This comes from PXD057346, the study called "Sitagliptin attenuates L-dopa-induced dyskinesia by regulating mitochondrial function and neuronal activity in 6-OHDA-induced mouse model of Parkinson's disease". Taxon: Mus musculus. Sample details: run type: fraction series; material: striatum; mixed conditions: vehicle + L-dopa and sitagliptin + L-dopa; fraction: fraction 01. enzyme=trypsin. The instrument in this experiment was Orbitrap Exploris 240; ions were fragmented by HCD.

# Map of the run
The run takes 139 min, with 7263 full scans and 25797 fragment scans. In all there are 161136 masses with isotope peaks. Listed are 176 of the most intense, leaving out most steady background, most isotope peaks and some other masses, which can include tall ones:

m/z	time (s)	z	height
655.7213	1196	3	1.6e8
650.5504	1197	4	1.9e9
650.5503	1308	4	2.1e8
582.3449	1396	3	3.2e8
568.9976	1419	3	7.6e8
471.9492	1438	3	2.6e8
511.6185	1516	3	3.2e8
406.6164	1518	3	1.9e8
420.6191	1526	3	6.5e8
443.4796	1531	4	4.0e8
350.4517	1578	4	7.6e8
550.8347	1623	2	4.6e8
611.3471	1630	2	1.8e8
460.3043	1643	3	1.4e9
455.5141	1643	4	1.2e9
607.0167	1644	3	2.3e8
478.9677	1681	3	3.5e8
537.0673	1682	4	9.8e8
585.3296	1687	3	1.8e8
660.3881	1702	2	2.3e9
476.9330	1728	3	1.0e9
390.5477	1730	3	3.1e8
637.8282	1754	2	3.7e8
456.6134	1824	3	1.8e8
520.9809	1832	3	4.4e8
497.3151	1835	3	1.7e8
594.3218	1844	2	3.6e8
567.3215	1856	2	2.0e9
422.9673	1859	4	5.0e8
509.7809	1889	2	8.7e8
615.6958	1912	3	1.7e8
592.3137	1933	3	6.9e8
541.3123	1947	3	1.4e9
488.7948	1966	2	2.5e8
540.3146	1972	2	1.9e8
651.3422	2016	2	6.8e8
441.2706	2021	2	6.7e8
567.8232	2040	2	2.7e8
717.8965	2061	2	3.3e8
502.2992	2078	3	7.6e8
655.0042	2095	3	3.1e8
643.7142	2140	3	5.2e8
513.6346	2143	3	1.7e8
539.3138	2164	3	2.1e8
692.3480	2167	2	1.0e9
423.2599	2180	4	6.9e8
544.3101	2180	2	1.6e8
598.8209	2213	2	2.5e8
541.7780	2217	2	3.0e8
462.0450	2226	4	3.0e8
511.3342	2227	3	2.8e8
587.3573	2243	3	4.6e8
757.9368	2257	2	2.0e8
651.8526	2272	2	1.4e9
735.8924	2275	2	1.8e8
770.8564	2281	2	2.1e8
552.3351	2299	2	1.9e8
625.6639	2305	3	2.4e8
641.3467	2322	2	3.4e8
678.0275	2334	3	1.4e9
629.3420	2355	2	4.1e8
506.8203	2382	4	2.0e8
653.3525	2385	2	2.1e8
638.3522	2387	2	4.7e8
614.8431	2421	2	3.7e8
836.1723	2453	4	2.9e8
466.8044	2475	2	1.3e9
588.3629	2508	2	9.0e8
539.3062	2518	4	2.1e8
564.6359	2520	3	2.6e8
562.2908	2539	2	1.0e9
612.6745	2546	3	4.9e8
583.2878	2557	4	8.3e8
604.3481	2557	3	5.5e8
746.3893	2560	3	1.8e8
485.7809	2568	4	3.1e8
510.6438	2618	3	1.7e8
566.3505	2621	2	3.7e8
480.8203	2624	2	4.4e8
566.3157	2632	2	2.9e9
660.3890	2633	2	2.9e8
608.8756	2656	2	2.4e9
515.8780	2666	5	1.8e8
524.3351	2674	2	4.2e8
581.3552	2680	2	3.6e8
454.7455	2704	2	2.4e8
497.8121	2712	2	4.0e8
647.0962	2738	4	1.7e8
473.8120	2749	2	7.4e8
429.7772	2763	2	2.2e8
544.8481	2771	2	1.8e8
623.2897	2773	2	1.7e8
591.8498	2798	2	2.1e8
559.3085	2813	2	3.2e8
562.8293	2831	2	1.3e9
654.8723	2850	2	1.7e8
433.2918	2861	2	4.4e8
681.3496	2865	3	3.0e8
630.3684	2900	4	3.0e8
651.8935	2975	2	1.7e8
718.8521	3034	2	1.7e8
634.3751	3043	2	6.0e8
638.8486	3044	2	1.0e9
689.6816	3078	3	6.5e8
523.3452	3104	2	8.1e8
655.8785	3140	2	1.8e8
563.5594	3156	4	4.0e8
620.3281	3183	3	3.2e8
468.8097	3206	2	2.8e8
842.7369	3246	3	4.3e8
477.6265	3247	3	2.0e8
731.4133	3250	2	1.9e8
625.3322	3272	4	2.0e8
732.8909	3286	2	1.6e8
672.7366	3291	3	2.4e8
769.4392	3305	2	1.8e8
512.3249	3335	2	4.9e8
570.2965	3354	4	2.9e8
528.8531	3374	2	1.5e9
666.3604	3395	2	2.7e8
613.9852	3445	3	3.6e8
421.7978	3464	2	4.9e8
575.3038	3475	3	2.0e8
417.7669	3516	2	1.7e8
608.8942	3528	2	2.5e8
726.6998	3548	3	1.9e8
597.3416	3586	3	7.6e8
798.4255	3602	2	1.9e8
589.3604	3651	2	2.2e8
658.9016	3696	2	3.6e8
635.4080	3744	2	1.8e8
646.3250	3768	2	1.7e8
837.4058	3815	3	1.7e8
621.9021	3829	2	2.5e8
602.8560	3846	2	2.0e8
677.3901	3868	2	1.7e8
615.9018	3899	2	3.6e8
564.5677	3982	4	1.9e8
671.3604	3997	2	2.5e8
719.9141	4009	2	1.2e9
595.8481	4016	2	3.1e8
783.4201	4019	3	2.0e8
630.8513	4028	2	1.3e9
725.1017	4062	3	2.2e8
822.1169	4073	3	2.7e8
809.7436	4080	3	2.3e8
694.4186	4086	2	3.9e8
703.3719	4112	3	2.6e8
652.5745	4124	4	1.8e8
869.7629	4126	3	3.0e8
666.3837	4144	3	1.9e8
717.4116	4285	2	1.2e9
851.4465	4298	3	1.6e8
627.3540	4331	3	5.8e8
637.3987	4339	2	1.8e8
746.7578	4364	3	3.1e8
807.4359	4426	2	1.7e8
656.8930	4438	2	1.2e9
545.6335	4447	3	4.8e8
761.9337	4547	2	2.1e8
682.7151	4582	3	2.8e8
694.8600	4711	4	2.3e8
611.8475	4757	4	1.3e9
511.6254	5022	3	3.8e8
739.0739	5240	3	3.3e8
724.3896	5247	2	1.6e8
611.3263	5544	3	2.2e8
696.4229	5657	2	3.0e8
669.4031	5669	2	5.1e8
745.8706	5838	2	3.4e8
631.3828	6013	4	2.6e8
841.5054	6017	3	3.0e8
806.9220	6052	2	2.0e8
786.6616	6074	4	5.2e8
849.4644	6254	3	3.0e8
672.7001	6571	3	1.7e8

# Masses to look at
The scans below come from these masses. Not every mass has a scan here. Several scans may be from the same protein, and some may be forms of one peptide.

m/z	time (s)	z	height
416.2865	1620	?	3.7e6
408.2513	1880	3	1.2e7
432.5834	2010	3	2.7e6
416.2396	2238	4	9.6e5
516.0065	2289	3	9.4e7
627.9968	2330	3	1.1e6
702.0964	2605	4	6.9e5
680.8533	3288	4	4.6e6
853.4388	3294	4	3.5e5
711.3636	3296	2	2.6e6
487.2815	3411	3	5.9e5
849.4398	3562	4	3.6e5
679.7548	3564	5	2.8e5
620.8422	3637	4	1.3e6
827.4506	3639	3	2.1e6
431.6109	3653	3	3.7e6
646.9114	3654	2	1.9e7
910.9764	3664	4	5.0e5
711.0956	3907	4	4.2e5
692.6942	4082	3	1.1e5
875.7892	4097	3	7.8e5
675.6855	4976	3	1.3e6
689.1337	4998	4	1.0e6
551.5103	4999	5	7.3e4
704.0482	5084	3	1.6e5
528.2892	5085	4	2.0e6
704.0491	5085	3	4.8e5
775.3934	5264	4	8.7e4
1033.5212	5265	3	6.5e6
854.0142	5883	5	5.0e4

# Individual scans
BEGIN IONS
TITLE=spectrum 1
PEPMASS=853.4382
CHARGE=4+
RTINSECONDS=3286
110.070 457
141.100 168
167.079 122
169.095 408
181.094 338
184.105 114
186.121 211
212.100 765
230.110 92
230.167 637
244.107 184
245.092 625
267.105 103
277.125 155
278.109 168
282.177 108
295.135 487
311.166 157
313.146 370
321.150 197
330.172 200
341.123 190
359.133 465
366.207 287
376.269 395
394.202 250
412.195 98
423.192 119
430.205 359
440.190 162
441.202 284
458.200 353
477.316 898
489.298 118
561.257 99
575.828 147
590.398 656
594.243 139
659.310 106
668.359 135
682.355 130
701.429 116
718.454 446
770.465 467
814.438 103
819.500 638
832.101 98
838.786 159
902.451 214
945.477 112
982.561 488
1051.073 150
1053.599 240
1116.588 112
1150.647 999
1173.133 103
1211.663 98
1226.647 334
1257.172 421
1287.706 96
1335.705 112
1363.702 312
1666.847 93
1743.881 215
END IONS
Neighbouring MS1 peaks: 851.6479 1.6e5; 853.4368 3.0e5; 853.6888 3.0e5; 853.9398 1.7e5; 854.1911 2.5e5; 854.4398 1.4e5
Peak labels: 376.269 y1, 477.316 y2, 590.398 y3, 718.454 y4, 819.500 y5, 982.561 y6, 1053.599 y7, 1150.647 y8, 575.828 y8++, 1287.706 y9, 1743.881 y13, 1051.073 y14++, 1116.588 y15++, 1173.133 y16++, 1257.172 y18++, 245.092 b2, 359.133 b3, 458.200 b4, 701.429 y4-NH3, 181.094 b2-CH4SO, 295.135 b3-CH4SO, 341.123 b3-H2O, 394.202 b4-CH4SO, 440.190 b4-H2O, 430.205 a4, 141.100 internal PA-CO, 169.095 internal PA, 184.105 internal PN-CO, 212.100 internal PN, 230.110 internal TQ, 267.105 internal EH, 282.177 internal PAI, 311.166 internal PNV, 313.146 internal PNT, 441.202 internal PNTQ, 489.298 internal MK[TMT6plex], 561.257 internal PAYTQ, 594.243 internal PTEEH, 770.465 internal PAIMK[TMT6plex], 110.070 H immonium, 230.167 cleaved tag
Shortlist:
* M[Oxidation]PNVPNTQPAIMK[TMT6plex]PTEEHPAYTQITK[TMT6plex] 98%

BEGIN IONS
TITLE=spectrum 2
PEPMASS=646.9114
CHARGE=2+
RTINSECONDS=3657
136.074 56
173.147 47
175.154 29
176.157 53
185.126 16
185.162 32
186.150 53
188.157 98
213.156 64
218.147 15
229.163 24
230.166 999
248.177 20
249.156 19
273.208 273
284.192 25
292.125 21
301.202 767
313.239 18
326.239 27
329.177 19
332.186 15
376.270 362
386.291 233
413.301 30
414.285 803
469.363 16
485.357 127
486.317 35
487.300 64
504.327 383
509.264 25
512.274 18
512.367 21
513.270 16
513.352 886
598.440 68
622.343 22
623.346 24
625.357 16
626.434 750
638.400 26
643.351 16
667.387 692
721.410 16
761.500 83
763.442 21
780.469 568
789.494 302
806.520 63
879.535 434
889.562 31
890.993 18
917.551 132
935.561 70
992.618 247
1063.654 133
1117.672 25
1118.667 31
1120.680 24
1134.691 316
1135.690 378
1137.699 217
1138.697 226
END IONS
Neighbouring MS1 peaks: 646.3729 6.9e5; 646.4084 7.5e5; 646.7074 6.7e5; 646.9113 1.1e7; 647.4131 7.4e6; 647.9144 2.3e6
Peak labels: 376.270 y1, 504.327 y2, 667.387 y3, 780.469 y4, 879.535 y5, 992.618 y6, 301.202 b1, 414.285 b2, 513.352 b3, 626.434 b4, 789.494 b5, 917.551 b6, 486.317 y2-H2O, 487.300 y2-NH3, 763.442 y4-NH3, 273.208 a1, 386.291 a2, 485.357 a3, 598.440 a4, 761.500 a5, 889.562 a6, 638.400 precursor-NH3++, 185.162 internal IV-CO, 213.156 internal IV, 292.125 internal YQ, 326.239 internal IVL, 136.074 Y immonium, 230.166 cleaved tag
Shortlist:
* [TMT6plex]-AIVLYQK[TMT6plex] 99%

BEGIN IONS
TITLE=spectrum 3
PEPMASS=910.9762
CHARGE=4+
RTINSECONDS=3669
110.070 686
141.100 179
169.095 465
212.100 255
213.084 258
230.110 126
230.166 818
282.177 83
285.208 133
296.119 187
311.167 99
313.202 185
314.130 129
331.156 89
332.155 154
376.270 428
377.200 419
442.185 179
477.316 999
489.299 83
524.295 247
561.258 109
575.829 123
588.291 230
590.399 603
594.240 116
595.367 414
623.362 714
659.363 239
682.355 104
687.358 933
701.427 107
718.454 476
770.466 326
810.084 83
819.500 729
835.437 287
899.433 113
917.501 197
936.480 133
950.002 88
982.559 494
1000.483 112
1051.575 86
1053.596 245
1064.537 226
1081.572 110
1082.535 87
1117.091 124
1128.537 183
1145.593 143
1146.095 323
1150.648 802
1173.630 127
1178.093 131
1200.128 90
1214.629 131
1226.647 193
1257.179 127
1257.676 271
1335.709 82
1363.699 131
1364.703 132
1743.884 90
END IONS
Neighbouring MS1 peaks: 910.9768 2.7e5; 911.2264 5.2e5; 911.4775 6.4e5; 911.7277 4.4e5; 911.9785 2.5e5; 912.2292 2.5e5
Relative to scan 1, the neutral mass is about 230.15 Da heavier. The peaks in common include scan 1's y4, y5, y6, y7, y8, y8++, y13 and y18++.
Peak labels: 376.270 y1, 477.316 y2, 590.399 y3, 718.454 y4, 819.500 y5, 982.559 y6, 1053.596 y7, 1150.648 y8, 575.829 y8++, 1743.884 y13, 1257.179 y18++, 377.200 b1, 588.291 b3, 687.358 b4, 899.433 b6, 1000.483 b7, 1128.537 b8, 701.427 y4-NH3, 1200.128 y17-NH3++, 524.295 b3-CH4SO, 623.362 b4-CH4SO, 835.437 b6-CH4SO, 936.480 b7-CH4SO, 1064.537 b8-CH4SO, 659.363 a4, 141.100 internal PA-CO, 169.095 internal PA, 212.100 internal PN, 213.084 internal PN[Deamidated], 230.110 internal TQ, 282.177 internal PAI, 296.119 internal PN[Deamidated]T-H2O, 311.167 internal PNV, 314.130 internal PN[Deamidated]T, 332.155 internal PAY, 442.185 internal PN[Deamidated]TQ, 489.299 internal MK[TMT6plex], 561.258 internal PAYTQ, 594.240 internal PTEEH, 770.466 internal PAIMK[TMT6plex], 110.070 H immonium, 230.166 cleaved tag, 1257.676 y18++ isotope
Shortlist:
* [TMT6plex]-M[Oxidation]PNVPN[Deamidated]TQPAIMK[TMT6plex]PTEEHPAYTQITK[TMT6plex] 95%

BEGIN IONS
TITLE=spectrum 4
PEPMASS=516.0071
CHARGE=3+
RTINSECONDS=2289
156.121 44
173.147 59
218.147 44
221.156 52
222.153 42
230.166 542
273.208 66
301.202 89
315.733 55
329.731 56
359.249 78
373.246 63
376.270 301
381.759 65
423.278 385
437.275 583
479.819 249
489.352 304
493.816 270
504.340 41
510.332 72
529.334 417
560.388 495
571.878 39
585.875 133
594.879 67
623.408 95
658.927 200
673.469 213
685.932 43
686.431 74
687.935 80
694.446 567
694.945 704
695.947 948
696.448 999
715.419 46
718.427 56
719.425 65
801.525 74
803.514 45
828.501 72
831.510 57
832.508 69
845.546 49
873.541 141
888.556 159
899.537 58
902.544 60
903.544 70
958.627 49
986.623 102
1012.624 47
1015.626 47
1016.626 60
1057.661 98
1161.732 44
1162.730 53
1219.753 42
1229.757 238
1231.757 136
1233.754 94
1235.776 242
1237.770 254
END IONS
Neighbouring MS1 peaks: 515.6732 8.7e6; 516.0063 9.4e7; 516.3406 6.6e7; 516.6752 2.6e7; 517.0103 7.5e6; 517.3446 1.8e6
Peak labels: 376.270 y1, 489.352 y2, 560.388 y3, 673.469 y4, 801.525 y5, 888.556 y6, 623.408 y7++, 301.202 b1, 329.731 b2++, 373.246 b3++, 873.541 b4, 437.275 b4++, 986.623 b5, 493.816 b5++, 1057.661 b6, 529.334 b6++, 585.875 b7++, 273.208 a1, 845.546 a4, 958.627 a5, 510.332 precursor-NH3+++, 686.431 internal K[TMT6plex]SQI, 230.166 cleaved tag
Shortlist:
* [TMT6plex]-AK[TMT6plex]SQIALK[TMT6plex] 99%

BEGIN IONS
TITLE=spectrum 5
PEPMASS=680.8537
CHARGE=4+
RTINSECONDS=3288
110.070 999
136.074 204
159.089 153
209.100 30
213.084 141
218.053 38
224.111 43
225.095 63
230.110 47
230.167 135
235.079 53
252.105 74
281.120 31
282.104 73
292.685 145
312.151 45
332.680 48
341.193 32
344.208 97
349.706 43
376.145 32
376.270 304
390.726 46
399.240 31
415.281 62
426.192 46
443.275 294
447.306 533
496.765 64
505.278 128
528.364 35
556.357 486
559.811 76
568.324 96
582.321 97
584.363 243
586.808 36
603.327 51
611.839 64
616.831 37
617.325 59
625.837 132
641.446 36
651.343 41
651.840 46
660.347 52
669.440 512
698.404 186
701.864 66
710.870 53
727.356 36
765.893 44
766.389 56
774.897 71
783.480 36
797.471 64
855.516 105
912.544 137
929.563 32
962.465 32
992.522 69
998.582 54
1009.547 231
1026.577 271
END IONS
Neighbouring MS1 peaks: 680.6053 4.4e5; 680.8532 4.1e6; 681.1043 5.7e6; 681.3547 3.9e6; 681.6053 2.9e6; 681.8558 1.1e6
Peak labels: 376.270 y1, 447.306 y2, 584.363 y3, 292.685 y3++, 698.404 y4, 349.706 y4++, 797.471 y5, 399.240 y5++, 1009.547 y7, 505.278 y7++, 586.808 y8++, 344.208 b1, 443.275 b2, 556.357 b3, 669.440 b4, 855.516 b5, 912.544 b6, 1026.577 b7, 582.321 b8++, 625.837 b9++, 660.347 b10++, 710.870 b11++, 774.897 b12++, 962.465 b15++, 341.193 y4-NH3++, 390.726 y5-NH3++, 992.522 y7-NH3, 496.765 y7-NH3++, 727.356 y11-NH3++, 616.831 b9-H2O++, 617.325 b9-NH3++, 651.343 b10-H2O++, 651.840 b10-NH3++, 701.864 b11-H2O++, 765.893 b12-H2O++, 766.389 b12-NH3++, 415.281 a2, 528.364 a3, 641.446 a4, 998.582 a7, 209.100 internal HA, 213.084 internal PD, 224.111 internal NH-CO, 225.095 internal HS, 230.110 internal TQ, 252.105 internal NH, 312.151 internal PDV, 376.145 internal YPD, 426.192 internal PDVN, 110.070 H immonium, 136.074 Y immonium, 159.089 W immonium, 230.167 cleaved tag
Shortlist:
* [TMT6plex]-NVIIWGNHSS[Dehydrated]TQYPDVNHAK[TMT6plex] 50%
* [TMT6plex]-NVIIWGNHS[Dehydrated]STQYPDVNHAK[TMT6plex] 30%
* [TMT6plex]-NVIIWGNHSST[Dehydrated]QYPDVNHAK[TMT6plex] 5%

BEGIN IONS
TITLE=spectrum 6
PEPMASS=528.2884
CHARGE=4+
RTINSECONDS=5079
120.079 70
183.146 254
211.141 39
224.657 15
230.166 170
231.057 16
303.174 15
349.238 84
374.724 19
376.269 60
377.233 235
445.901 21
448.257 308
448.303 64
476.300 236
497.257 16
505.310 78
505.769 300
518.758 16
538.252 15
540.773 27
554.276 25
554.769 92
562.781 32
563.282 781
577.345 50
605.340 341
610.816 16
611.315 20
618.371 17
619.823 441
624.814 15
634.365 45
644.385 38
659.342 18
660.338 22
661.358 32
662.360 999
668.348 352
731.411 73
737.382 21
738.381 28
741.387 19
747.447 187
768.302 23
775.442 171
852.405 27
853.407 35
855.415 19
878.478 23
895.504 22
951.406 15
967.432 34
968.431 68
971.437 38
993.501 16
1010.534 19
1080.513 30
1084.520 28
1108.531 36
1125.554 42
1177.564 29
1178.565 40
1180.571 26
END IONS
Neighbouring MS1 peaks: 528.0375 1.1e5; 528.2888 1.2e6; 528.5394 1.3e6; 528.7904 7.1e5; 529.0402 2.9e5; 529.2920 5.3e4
Peak labels: 376.269 y1, 505.310 y2, 374.724 y4++, 895.504 y5, 448.257 y5++, 1010.534 y6, 505.769 y6++, 1125.554 y7, 563.282 y7++, 619.823 y8++, 668.348 y9++, 445.901 y9+++, 377.233 b1, 476.300 b2, 605.340 b3, 662.360 b4, 775.442 b5, 644.385 y3-NH3, 731.411 y4-NH3, 878.478 y5-NH3, 993.501 y6-NH3, 497.257 y6-NH3++, 1108.531 y7-NH3, 554.276 y7-H2O++, 554.769 y7-NH3++, 610.816 y8-H2O++, 611.315 y8-NH3++, 659.342 y9-H2O++, 349.238 a1, 448.303 a2, 577.345 a3, 634.365 a4, 747.447 a5, 183.146 internal LP-CO, 211.141 internal LP, 231.057 internal N[Deamidated]D, 120.079 F immonium, 230.166 cleaved tag
Shortlist:
* [TMT6plex]-FVEGLPIN[Deamidated]DFSREK[TMT6plex] 99%

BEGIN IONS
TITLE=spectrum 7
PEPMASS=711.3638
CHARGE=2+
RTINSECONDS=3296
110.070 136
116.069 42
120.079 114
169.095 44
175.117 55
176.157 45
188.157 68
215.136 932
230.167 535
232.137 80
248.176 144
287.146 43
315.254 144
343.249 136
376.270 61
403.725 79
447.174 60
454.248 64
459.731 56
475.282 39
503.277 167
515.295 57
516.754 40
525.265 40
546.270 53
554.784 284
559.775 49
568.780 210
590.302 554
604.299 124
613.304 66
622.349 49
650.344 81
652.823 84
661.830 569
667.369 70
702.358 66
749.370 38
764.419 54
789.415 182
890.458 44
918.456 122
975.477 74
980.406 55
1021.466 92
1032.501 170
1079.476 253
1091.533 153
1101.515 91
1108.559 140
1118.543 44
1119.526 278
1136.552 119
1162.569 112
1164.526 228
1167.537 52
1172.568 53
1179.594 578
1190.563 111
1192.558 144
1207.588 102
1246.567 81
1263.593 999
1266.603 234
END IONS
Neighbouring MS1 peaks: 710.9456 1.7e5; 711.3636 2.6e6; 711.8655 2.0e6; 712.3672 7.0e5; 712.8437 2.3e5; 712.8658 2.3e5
Peak labels: 215.136 y2, 1079.476 y10, 343.249 b1, 503.277 b2, 650.344 b3, 525.265 b7++, 1136.552 b8, 568.780 b8++, 1207.588 b9, 604.299 b9++, 652.823 b10++, 789.415 b4-NH3, 918.456 b5-NH3, 459.731 b5-NH3++, 975.477 b6-NH3, 1032.501 b7-NH3, 516.754 b7-NH3++, 1118.543 b8-H2O, 1119.526 b8-NH3, 559.775 b8-H2O++, 1190.563 b9-NH3, 315.254 a1, 475.282 a2, 622.349 a3, 1108.559 a8, 1179.594 a9, 702.358 precursor-H2O++, 120.079 F immonium, 230.167 cleaved tag
Shortlist:
* [TMT6plex]-LC[Carbamidomethyl]FREGGSAPV 99%

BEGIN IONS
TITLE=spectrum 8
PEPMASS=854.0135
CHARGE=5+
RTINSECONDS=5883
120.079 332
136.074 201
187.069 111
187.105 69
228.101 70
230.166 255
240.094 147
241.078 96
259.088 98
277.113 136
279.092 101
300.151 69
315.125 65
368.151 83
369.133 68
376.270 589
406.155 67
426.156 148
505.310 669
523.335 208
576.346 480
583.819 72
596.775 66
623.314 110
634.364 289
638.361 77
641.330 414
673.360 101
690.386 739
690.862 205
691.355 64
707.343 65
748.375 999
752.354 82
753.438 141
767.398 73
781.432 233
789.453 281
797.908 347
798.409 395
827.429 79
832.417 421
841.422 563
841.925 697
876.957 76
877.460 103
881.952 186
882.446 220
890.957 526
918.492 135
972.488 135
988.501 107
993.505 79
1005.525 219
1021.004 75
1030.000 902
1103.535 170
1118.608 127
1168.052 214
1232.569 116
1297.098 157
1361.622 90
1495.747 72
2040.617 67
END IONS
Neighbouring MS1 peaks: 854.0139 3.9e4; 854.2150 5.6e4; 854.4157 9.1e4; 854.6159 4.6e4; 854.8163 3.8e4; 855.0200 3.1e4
Peak labels: 376.270 y1, 505.310 y2, 576.346 y3, 690.386 y4, 789.453 y5, 918.492 y6, 1005.525 y7, 1118.608 y8, 623.314 b3, 752.354 b4, 583.819 b6++, 641.330 b7++, 690.862 b8++, 1495.747 b9, 748.375 b9++, 797.908 b10++, 841.422 b11++, 890.957 b12++, 972.488 b13++, 1030.000 b14++, 1103.535 b15++, 1168.052 b16++, 1232.569 b17++, 1297.098 b18++, 673.360 y4-NH3, 988.501 y7-NH3, 832.417 b11-H2O++, 881.952 b12-H2O++, 882.446 b12-NH3++, 1021.004 b14-H2O++, 187.069 internal EG, 187.105 internal VS, 241.078 internal EE-H2O, 259.088 internal EE, 277.113 internal FE, 279.092 internal YD, 300.151 internal EGL, 315.125 internal QEG, 406.155 internal FEE, 426.156 internal YDF, 120.079 F immonium, 136.074 Y immonium, 230.166 cleaved tag, 798.409 b10++ isotope, 841.925 b11++ isotope
Shortlist:
* [TMT6plex]-YTEEGK[TMT6plex]DVDVSVYDFEEEQQEGLLSEVNAEK[TMT6plex] 99%

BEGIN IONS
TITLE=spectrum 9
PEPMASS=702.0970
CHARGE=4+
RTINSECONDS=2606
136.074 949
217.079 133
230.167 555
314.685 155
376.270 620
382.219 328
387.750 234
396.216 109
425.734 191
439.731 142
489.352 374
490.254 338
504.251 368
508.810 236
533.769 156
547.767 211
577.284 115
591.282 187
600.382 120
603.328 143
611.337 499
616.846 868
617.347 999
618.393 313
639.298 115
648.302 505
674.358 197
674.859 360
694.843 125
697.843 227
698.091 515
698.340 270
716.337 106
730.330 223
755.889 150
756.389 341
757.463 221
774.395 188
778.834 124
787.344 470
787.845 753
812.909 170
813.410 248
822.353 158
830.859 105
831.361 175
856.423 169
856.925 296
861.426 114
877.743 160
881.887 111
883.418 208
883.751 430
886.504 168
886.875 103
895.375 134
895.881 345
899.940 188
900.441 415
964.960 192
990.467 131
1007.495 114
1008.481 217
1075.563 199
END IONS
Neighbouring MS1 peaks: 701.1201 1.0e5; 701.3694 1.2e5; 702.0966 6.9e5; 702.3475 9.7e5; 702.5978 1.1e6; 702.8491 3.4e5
Peak labels: 376.270 y1, 489.352 y2, 618.393 y3, 387.750 y4++, 508.810 y6++, 616.846 y8++, 674.358 y9++, 755.889 y10++, 812.909 y11++, 856.423 y12++, 899.940 y13++, 314.685 b3++, 396.216 b4++, 439.731 b5++, 1007.495 b6, 504.251 b6++, 547.767 b7++, 591.282 b8++, 648.302 b9++, 787.344 b11++, 830.859 b12++, 895.375 b13++, 600.382 y3-H2O, 757.463 y4-NH3, 886.504 y5-NH3, 611.337 b3-NH3, 774.395 b4-NH3, 861.426 b5-NH3, 990.467 b6-NH3, 639.298 b9-H2O++, 778.834 b11-NH3++, 822.353 b12-NH3++, 886.875 b13-NH3++, 697.843 precursor-NH3++++, 217.079 internal SE, 136.074 Y immonium, 230.167 cleaved tag, 617.347 y8++ isotope, 698.091 precursor-NH3++++ isotope, 698.340 precursor-NH3++++ 2nd isotope, 787.845 b11++ isotope, 813.410 y11++ isotope, 831.361 b12++ isotope, 856.925 y12++ isotope
Shortlist:
* [TMT6plex]-RQNYSESSNYDSELEREIK[TMT6plex] 99%

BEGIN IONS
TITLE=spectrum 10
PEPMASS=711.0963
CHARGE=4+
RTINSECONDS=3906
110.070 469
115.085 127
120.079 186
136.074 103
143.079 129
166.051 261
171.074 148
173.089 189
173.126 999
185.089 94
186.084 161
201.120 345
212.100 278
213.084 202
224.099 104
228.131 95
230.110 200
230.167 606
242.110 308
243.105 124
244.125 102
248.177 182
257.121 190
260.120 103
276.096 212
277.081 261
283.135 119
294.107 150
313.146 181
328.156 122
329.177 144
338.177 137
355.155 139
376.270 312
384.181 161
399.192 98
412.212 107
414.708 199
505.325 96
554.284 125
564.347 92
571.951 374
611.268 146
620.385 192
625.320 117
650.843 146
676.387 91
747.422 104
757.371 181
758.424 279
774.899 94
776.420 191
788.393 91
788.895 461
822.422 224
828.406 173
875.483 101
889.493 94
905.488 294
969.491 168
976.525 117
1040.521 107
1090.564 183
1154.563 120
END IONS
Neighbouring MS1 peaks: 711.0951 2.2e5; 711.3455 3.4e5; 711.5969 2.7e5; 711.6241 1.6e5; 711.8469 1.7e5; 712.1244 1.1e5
Peak labels: 166.051 y1, 294.107 y2, 822.422 y5, 969.491 y6, 1040.521 y7, 1154.563 y8, 201.120 b2, 329.177 b3, 757.371 b8, 828.406 b9, 230.110 y2-CH4SO, 276.096 y2-H2O, 277.081 y2-NH3, 758.424 y5-CH4SO, 905.488 y6-CH4SO, 976.525 y7-CH4SO, 1090.564 y8-CH4SO, 412.212 b4-H2O, 554.284 b6-H2O, 625.320 b7-H2O, 173.126 a2, 242.110 internal AST-H2O, 244.125 internal TAA, 257.121 internal AAN, 260.120 internal AST, 328.156 internal AAAN, 676.387 internal FK[TMT6plex]GN, 120.079 F immonium, 230.167 cleaved tag
Shortlist:
* TVQTAAANAASTAATSAAQNAFK[TMT6plex]GNQM[Oxidation] 90%

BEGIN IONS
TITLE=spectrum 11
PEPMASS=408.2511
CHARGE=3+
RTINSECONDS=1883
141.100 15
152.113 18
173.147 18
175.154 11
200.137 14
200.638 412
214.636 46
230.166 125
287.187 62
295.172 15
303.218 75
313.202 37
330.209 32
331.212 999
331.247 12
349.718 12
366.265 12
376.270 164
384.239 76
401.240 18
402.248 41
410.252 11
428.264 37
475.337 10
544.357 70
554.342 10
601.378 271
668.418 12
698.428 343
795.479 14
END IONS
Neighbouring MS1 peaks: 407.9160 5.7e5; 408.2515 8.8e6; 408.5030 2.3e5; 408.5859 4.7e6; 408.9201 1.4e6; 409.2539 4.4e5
Peak labels: 376.270 y1, 475.337 y2, 544.357 y3, 601.378 y4, 698.428 y5, 349.718 y5++, 795.479 y6, 331.212 b1, 428.264 b2, 410.252 b2-H2O, 303.218 a1, 402.248 precursor-H2O+++, 230.166 cleaved tag
Shortlist:
* [TMT6plex]-TPPPGS[Dehydrated]VK[TMT6plex] 90%

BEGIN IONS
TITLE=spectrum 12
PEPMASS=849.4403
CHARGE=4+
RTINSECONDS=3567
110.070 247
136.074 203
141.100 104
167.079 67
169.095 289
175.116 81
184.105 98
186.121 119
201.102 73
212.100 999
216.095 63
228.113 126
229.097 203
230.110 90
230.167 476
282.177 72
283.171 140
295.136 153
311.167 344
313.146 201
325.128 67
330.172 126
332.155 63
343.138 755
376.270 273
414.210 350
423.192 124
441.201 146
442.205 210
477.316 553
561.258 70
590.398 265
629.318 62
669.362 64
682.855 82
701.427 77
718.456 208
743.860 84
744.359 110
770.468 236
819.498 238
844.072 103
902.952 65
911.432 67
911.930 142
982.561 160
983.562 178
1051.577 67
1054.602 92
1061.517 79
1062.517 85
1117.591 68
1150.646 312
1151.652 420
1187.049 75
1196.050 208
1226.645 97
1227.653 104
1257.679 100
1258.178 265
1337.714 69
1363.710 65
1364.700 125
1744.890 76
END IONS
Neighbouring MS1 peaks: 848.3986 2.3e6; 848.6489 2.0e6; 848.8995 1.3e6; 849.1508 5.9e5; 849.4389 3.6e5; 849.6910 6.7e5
Compared with scan 1, this peptide measures about 15.99 Da lighter. Shared peaks include that scan's y1, y2, y3, y4, y5, y6 and y8. Shifted by that mass: that scan's b2 to 229.097, b3 to 343.138, b4 to 442.205.
Peak labels: 376.270 y1, 477.316 y2, 590.398 y3, 718.456 y4, 819.498 y5, 982.561 y6, 1150.646 y8, 229.097 b2, 343.138 b3, 442.205 b4, 701.427 y4-NH3, 325.128 b3-H2O, 201.102 a2, 414.210 a4, 282.177 internal PAI, 295.136 internal PNT-H2O, 311.167 internal PNV, 313.146 internal PNT, 332.155 internal PAY, 441.201 internal PNTQ, 561.258 internal PAYTQ, 770.468 internal PAIMK[TMT6plex], 110.070 H immonium, 136.074 Y immonium, 230.167 cleaved tag, 983.562 y6 isotope, 1151.652 y8 isotope
Shortlist:
* MPNVPNTQPAIMK[TMT6plex]PTEEHPAYTQITK[TMT6plex] 90%

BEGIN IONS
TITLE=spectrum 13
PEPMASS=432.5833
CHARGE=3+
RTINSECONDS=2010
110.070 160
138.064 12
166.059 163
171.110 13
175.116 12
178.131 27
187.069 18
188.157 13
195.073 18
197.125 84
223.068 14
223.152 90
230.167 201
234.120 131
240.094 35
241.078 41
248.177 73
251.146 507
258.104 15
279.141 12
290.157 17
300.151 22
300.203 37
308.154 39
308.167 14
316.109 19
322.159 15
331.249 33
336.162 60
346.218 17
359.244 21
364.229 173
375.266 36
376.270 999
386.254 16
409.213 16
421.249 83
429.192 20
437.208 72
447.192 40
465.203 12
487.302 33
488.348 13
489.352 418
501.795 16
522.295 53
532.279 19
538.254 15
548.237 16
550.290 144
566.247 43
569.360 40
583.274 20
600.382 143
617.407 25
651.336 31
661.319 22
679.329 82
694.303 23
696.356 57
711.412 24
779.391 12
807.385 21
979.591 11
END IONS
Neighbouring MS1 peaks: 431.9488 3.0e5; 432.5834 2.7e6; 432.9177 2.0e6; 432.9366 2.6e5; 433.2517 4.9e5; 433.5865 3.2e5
Peak labels: 376.270 y1, 489.352 y2, 617.407 y3, 251.146 b2, 364.229 b3, 421.249 b4, 550.290 b5, 679.329 b6, 807.385 b7, 359.244 y1-NH3, 600.382 y3-NH3, 346.218 b3-H2O, 532.279 b5-H2O, 661.319 b6-H2O, 223.152 a2, 522.295 a5, 651.336 a6, 779.391 a7, 171.110 internal LG, 187.069 internal GE, 240.094 internal EQ-H2O, 258.104 internal EQ, 300.151 internal LGE, 308.167 internal HLG, 316.109 internal GEE, 429.192 internal LGEE, 437.208 internal HLGE, 110.070 H immonium, 230.167 cleaved tag
Shortlist:
* IHLGEEQLK[TMT6plex] 99%

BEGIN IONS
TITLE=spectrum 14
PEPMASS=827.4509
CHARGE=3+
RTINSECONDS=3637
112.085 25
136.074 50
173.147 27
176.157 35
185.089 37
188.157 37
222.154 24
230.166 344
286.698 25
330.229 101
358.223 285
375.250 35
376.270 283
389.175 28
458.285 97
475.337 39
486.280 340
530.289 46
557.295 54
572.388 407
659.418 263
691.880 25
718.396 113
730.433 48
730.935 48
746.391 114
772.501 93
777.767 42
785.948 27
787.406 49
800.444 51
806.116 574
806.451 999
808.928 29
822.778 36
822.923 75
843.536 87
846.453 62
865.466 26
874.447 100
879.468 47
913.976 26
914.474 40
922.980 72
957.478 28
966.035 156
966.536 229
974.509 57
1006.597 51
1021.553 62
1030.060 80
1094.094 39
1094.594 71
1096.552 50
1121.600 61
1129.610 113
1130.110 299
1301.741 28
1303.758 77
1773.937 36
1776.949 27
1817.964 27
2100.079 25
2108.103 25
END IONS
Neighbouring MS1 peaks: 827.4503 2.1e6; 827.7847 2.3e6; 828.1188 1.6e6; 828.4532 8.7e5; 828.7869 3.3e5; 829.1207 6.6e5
Peak labels: 376.270 y1, 475.337 y2, 572.388 y3, 286.698 y3++, 659.418 y4, 772.501 y5, 843.536 y6, 1006.597 y7, 1303.758 y10, 730.433 y11++, 358.223 b1, 486.280 b2, 746.391 b4, 874.447 b5, 957.478 b6-CH4SO, 330.229 a1, 458.285 a2, 718.396 a4, 846.453 a5, 806.116 precursor-CH4SO+++, 389.175 internal QPY, 112.085 R-NH3 immonium, 136.074 Y immonium, 230.166 cleaved tag, 730.935 y11++ isotope, 806.451 precursor-CH4SO+++ isotope
Shortlist:
* [TMT6plex]-QQPYQM[Oxidation]RPSLYALSPVK[TMT6plex] 99%

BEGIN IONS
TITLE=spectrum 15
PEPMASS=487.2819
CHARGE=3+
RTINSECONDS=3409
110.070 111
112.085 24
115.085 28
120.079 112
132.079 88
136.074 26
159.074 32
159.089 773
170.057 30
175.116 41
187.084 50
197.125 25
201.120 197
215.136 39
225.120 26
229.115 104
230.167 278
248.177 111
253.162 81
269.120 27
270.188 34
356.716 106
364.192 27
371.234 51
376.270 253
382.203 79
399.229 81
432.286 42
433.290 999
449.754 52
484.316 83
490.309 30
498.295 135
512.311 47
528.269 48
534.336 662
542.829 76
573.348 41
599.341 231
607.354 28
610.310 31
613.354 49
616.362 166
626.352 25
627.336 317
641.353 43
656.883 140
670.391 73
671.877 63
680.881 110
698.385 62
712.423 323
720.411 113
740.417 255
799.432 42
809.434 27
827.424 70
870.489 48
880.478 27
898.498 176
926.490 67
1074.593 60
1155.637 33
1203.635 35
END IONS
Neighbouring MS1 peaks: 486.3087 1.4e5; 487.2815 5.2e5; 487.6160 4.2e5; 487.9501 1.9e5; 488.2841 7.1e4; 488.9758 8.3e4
Peak labels: 376.270 y1, 433.290 y2, 534.336 y3, 720.411 y4, 616.362 y8++, 680.881 y9++, 229.115 b2, 498.295 b4, 627.336 b5, 740.417 b6, 926.490 b7, 607.354 y8-H2O++, 671.877 y9-H2O++, 610.310 b5-NH3, 201.120 a2, 599.341 a5, 712.423 a6, 898.498 a7, 159.074 internal TG, 270.188 internal LR, 399.229 internal ELR, 512.311 internal LREL, 528.269 internal ELRE, 112.085 R-NH3 immonium, 159.089 W immonium, 230.167 cleaved tag
Shortlist:
* VELRELWTGK[TMT6plex] 99%

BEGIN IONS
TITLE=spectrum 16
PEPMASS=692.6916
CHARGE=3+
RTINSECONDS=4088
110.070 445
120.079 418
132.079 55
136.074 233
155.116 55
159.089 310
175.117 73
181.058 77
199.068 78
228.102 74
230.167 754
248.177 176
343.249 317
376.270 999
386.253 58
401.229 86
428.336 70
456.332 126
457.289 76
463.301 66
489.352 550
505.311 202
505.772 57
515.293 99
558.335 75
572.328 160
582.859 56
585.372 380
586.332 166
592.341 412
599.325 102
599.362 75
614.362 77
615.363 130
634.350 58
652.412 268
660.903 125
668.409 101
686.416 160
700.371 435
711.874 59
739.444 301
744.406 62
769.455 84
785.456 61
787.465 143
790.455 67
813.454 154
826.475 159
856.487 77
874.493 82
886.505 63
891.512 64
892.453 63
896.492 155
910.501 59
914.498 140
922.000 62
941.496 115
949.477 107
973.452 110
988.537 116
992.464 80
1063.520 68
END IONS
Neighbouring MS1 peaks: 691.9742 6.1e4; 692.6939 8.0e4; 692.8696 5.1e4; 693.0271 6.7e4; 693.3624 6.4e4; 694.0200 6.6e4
Peak labels: 376.270 y1, 489.352 y2, 652.412 y3, 739.444 y4, 826.475 y5, 941.496 y6, 343.249 b1, 456.332 b2, 585.372 b3, 686.416 b4, 787.465 b5, 874.493 b6, 988.537 b7, 668.409 b4-H2O, 769.455 b5-H2O, 856.487 b6-H2O, 428.336 a2, 136.074 Y immonium, 230.167 cleaved tag
Shortlist:
* [TMT6plex]-LIETTSNM[Oxidation]N[Deamidated]SSYIK[TMT6plex] 90%

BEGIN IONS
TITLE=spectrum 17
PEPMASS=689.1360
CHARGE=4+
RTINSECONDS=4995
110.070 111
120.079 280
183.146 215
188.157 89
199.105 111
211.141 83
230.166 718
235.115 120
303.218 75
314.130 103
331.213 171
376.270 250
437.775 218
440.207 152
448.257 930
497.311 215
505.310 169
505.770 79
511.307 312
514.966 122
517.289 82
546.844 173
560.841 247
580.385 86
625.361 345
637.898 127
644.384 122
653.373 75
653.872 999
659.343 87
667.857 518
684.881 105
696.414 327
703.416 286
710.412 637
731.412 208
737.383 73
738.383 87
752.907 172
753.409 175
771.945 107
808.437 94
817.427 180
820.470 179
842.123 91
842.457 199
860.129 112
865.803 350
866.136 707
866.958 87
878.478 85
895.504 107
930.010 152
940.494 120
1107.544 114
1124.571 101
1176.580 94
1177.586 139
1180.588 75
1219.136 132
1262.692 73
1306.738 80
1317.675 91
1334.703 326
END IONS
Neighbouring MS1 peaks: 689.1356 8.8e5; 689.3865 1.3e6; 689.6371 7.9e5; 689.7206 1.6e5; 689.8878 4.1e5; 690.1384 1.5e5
Compared with scan 6, this peptide measures about 643.39 Da heavier. Shared peaks include scan 6's y1, y2, y5, y5++ and y6++.
Peak labels: 376.270 y1, 505.310 y2, 895.504 y5, 448.257 y5++, 505.770 y6++, 1124.571 y7, 1334.703 y9, 667.857 y9++, 752.907 y11++, 817.427 y12++, 866.958 y13++, 940.494 y14++, 808.437 y16+++, 331.213 b1, 517.289 b2, 437.775 b3++, 511.307 b4++, 560.841 b5++, 625.361 b6++, 1306.738 b7, 653.872 b7++, 710.412 b8++, 930.010 b12++, 644.384 y3-NH3, 731.412 y4-NH3, 878.478 y5-NH3, 1107.544 y7-NH3, 1317.675 y9-NH3, 659.343 y9-NH3++, 303.218 a1, 684.881 precursor-NH3++++, 183.146 internal LP-CO, 211.141 internal LP, 440.207 internal PIND, 120.079 F immonium, 230.166 cleaved tag, 753.409 y11++ isotope
Shortlist:
* [TMT6plex]-TWK[TMT6plex]FVEGLPINDFSREK[TMT6plex] 99%

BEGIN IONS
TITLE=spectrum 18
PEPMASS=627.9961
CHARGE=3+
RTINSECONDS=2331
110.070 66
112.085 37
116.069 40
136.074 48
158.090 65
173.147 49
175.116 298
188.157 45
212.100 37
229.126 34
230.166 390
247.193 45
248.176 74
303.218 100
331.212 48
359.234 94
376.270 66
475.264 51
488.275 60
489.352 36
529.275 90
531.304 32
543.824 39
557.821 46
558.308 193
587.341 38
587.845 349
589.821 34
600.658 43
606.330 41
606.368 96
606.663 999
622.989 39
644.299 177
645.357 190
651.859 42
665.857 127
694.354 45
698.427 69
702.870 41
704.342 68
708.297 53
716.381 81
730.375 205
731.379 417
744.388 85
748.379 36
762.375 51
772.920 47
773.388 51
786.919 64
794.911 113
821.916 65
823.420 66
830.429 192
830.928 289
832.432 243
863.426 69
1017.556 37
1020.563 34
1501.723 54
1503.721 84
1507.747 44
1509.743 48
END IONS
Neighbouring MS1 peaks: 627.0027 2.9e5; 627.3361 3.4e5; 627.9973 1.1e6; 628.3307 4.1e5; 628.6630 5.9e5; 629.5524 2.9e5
Peak labels: 175.116 y1, 359.234 y3, 488.275 y4, 704.342 y6, 531.304 y7++, 587.845 y8++, 645.357 y9++, 702.870 y10++, 331.212 b1, 708.297 b4, 589.821 b6++, 762.375 b9++, 158.090 y1-NH3, 229.126 y2-NH3, 694.354 y10-NH3++, 529.275 b3-CH4SO, 644.299 b4-CH4SO, 303.218 a1, 606.663 precursor-CH4SO+++, 112.085 R-NH3 immonium, 230.166 cleaved tag
Shortlist:
* [TMT6plex]-TM[Oxidation]DDLK[TMT6plex]SEELAR 99%

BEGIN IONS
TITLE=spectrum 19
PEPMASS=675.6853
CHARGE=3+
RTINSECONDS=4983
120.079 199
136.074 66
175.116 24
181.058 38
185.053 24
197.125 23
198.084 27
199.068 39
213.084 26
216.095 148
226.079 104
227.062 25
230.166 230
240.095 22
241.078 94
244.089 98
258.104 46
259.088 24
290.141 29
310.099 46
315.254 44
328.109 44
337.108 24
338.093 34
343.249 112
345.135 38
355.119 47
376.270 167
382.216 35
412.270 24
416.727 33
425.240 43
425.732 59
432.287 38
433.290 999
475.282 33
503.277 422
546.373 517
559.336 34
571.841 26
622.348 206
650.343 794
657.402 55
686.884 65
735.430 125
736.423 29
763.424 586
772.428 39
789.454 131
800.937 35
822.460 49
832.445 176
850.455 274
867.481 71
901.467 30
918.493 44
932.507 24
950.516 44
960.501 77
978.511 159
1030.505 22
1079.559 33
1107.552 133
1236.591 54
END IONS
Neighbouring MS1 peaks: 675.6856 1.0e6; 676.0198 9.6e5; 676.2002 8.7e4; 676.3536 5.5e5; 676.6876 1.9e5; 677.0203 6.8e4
Peak labels: 376.270 y1, 433.290 y2, 546.373 y3, 789.454 y5, 918.493 y6, 343.249 b1, 503.277 b2, 650.343 b3, 763.424 b4, 850.455 b5, 978.511 b6, 1107.552 b7, 1236.591 b8, 657.402 y4-H2O, 772.428 y5-NH3, 901.467 y6-NH3, 1030.505 y7-NH3, 832.445 b5-H2O, 960.501 b6-H2O, 315.254 a1, 475.282 a2, 622.348 a3, 735.430 a4, 822.460 a5, 950.516 a6, 1079.559 a7, 198.084 internal SQ-H2O, 216.095 internal SQ, 226.079 internal EN-H2O, 240.095 internal QE-H2O, 241.078 internal EE-H2O, 244.089 internal EN, 258.104 internal QE, 259.088 internal EE, 345.135 internal SQE, 120.079 F immonium, 230.166 cleaved tag
Shortlist:
* [TMT6plex]-IC[Carbamidomethyl]FLSQEENELGK[TMT6plex] 99%

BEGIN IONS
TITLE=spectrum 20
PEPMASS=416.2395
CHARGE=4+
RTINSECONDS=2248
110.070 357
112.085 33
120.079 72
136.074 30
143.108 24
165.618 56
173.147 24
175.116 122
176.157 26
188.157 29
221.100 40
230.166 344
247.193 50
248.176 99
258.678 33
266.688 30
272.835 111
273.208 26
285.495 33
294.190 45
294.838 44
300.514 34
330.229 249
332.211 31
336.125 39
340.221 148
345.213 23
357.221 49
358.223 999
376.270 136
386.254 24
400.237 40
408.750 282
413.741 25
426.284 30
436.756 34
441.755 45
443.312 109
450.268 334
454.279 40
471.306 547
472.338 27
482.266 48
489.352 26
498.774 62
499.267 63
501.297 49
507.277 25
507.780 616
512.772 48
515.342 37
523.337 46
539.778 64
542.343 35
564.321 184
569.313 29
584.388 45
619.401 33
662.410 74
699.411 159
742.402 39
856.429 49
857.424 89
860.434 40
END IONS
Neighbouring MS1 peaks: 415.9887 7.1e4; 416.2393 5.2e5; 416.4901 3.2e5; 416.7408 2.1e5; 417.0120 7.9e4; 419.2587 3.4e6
Peak labels: 175.116 y1, 266.688 y2++, 340.221 y3++, 408.750 y4++, 272.835 y4+++, 482.266 y5++, 539.778 y6++, 358.223 b1, 471.306 b2, 584.388 b3, 699.411 b4, 515.342 y2-NH3, 662.410 y3-NH3, 400.237 y4-NH3++, 450.268 y5-CH4SO++, 507.780 y6-CH4SO++, 454.279 b2-NH3, 330.229 a1, 443.312 a2, 110.070 H immonium, 112.085 R-NH3 immonium, 120.079 F immonium, 230.166 cleaved tag
Shortlist:
* [TMT6plex]-QLLDM[Oxidation]HFK[TMT6plex]R 99%

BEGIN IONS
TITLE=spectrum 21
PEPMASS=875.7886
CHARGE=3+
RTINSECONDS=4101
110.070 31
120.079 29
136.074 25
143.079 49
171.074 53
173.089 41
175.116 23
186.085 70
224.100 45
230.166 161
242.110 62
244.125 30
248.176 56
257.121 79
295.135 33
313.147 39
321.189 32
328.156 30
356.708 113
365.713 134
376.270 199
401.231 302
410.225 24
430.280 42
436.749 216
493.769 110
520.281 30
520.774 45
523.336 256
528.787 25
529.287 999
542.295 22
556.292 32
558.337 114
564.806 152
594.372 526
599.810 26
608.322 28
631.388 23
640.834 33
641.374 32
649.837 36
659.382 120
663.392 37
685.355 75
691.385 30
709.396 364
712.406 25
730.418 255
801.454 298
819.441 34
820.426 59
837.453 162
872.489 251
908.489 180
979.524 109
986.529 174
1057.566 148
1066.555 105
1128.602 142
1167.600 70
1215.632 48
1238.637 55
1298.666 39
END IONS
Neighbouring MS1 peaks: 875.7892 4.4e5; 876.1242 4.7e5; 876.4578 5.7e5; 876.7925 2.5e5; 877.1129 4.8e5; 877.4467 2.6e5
Peak labels: 376.270 y1, 523.336 y2, 594.372 y3, 709.396 y4, 837.453 y5, 908.489 y6, 979.524 y7, 1066.555 y8, 1167.600 y9, 1238.637 y10, 430.280 b2, 558.337 b3, 659.382 b4, 730.418 b5, 801.454 b6, 872.489 b7, 986.529 b8, 1057.566 b9, 1128.602 b10, 1215.632 b11, 691.385 y4-H2O, 641.374 b4-H2O, 712.406 b5-H2O, 1298.666 b12-H2O, 631.388 a4, 143.079 internal AA, 173.089 internal TA, 186.085 internal AN, 244.125 internal TAA, 257.121 internal AAN, 328.156 internal AAAN, 120.079 F immonium, 230.166 cleaved tag
Shortlist:
* [TMT6plex]-TVQTAAANAASTAATSAAQN[Deamidated]AFK[TMT6plex] 98%

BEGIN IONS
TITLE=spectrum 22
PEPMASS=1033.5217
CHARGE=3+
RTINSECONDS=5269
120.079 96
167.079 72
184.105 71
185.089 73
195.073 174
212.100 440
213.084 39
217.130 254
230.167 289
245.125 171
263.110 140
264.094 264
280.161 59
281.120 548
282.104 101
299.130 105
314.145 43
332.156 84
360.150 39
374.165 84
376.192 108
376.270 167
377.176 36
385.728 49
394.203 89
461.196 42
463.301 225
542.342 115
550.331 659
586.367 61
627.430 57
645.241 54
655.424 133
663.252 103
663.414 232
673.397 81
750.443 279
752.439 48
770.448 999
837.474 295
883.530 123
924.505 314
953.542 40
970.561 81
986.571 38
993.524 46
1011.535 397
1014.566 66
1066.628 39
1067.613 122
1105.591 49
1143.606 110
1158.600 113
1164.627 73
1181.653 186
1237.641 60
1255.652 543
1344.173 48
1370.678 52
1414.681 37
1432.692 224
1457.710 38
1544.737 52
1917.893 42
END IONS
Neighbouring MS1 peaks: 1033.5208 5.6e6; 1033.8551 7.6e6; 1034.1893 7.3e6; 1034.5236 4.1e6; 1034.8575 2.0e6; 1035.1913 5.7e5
Peak labels: 376.270 y1, 463.301 y2, 550.331 y3, 663.414 y4, 750.443 y5, 837.474 y6, 924.505 y7, 1011.535 y8, 1158.600 y9, 1255.652 y10, 1370.678 y11, 1457.710 y12, 1544.737 y13, 1917.893 y16, 1344.173 y21++, 212.100 b2, 299.130 b3, 953.542 b7, 1066.628 b8, 1181.653 b9, 993.524 y8-H2O, 1237.641 y10-H2O, 195.073 b2-NH3, 281.120 b3-H2O, 282.104 b3-NH3, 394.203 b4-H2O, 1164.627 b9-NH3, 184.105 a2, 167.079 internal PS-H2O, 185.089 internal PS, 213.084 internal DP, 217.130 internal PF-CO, 245.125 internal PF, 314.145 internal PFS-H2O, 332.156 internal PFS, 360.150 internal DPF, 374.165 internal PFE, 461.196 internal PFES, 542.342 internal PSK[TMT6plex], 586.367 internal K[TMT6plex]LD, 655.424 internal LPSK[TMT6plex], 663.252 internal PFESSD, 673.397 internal SK[TMT6plex]LD, 770.448 internal PSK[TMT6plex]LD, 120.079 F immonium, 230.167 cleaved tag
Shortlist:
* NPSLPSK[TMT6plex]LDPFESSDPFSSSSISSK[TMT6plex] 99%

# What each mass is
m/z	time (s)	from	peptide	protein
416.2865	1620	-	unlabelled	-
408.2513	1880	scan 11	[TMT6plex]-TPPPGS[Dehydrated]VK[TMT6plex]	Scamp1
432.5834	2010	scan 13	IHLGEEQLK[TMT6plex]	Shroom2
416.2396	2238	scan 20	[TMT6plex]-QLLDM[Oxidation]HFK[TMT6plex]R	Ctcf
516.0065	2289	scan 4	[TMT6plex]-AK[TMT6plex]SQIALK[TMT6plex]	Mdh1
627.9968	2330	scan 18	[TMT6plex]-TM[Oxidation]DDLK[TMT6plex]SEELAR	Shroom2
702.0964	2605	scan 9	[TMT6plex]-RQNYSESSNYDSELEREIK[TMT6plex]	Atrx
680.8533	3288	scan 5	[TMT6plex]-NVIIWGNHSS[Dehydrated]TQYPDVNHAK[TMT6plex] (site uncertain)	Mdh1
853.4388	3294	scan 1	M[Oxidation]PNVPNTQPAIMK[TMT6plex]PTEEHPAYTQITK[TMT6plex]	Scamp1
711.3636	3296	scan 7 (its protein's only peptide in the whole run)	[TMT6plex]-LC[Carbamidomethyl]FREGGSAPV	Cd99 (rests on one peptide)
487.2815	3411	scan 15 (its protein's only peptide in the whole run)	VELRELWTGK[TMT6plex]	Armc6 (rests on one peptide)
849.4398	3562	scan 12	MPNVPNTQPAIMK[TMT6plex]PTEEHPAYTQITK[TMT6plex]	Scamp1
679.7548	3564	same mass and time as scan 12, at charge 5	MPNVPNTQPAIMK[TMT6plex]PTEEHPAYTQITK[TMT6plex]	Scamp1
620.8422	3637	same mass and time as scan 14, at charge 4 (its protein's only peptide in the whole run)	[TMT6plex]-QQPYQM[Oxidation]RPSLYALSPVK[TMT6plex]	Synpo (rests on one peptide)
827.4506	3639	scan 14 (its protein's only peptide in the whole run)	[TMT6plex]-QQPYQM[Oxidation]RPSLYALSPVK[TMT6plex]	Synpo (rests on one peptide)
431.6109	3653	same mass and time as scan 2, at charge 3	[TMT6plex]-AIVLYQK[TMT6plex]	Ica1
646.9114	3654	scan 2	[TMT6plex]-AIVLYQK[TMT6plex]	Ica1
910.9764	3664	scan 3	[TMT6plex]-M[Oxidation]PNVPN[Deamidated]TQPAIMK[TMT6plex]PTEEHPAYTQITK[TMT6plex]	Scamp1
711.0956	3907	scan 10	TVQTAAANAASTAATSAAQNAFK[TMT6plex]GNQM[Oxidation]	Scamp1
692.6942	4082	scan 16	[TMT6plex]-LIETTSNM[Oxidation]N[Deamidated]SSYIK[TMT6plex]	Atrx
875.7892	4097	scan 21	[TMT6plex]-TVQTAAANAASTAATSAAQN[Deamidated]AFK[TMT6plex]	Scamp1
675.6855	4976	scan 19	[TMT6plex]-IC[Carbamidomethyl]FLSQEENELGK[TMT6plex]	Ica1
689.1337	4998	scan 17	[TMT6plex]-TWK[TMT6plex]FVEGLPINDFSREK[TMT6plex]	Mdh1
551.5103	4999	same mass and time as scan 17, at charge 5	[TMT6plex]-TWK[TMT6plex]FVEGLPINDFSREK[TMT6plex]	Mdh1
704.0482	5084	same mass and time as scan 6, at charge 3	[TMT6plex]-FVEGLPIN[Deamidated]DFSREK[TMT6plex]	Mdh1
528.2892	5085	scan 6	[TMT6plex]-FVEGLPIN[Deamidated]DFSREK[TMT6plex]	Mdh1
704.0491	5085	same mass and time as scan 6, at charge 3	[TMT6plex]-FVEGLPIN[Deamidated]DFSREK[TMT6plex]	Mdh1
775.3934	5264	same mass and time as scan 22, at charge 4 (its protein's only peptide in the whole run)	NPSLPSK[TMT6plex]LDPFESSDPFSSSSISSK[TMT6plex]	Eps15l1 (rests on one peptide)
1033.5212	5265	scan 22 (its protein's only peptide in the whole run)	NPSLPSK[TMT6plex]LDPFESSDPFSSSSISSK[TMT6plex]	Eps15l1 (rests on one peptide)
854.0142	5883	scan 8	[TMT6plex]-YTEEGK[TMT6plex]DVDVSVYDFEEEQQEGLLSEVNAEK[TMT6plex]	Ctcf

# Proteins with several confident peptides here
- Scans 1, 3, 10, 11, 12 and 21: 4 peptides of Secretory carrier-associated membrane protein 1 (Scamp1, Q8K021). These scans cover residues 45-78 and 312-338 of its 338 residues.
- Scans 2 and 19: 2 peptides of Islet cell autoantigen 1 (Ica1, P97411). These scans cover residues 75-81 and 83-95 of its 478 residues.
- Scans 4, 5, 6 and 17: 4 peptides of Malate dehydrogenase, cytoplasmic (Mdh1, P14152). These scans cover residues 163-170, 180-199 and 296-312 of its 334 residues.
- Scans 8 and 20: 2 peptides of Transcriptional repressor CTCF (Ctcf, Q61164). These scans cover residues 214-244 and 536-544 of its 736 residues.
- Scans 9 and 16: 2 peptides of Transcriptional regulator ATRX (Atrx, Q61687). These scans cover residues 360-373 and 790-808 of its 2476 residues.
- Scans 13 and 18: 2 peptides of Protein Shroom2 (Shroom2, A2ALU4). These scans cover residues 1178-1189 and 1461-1469 of its 1481 residues.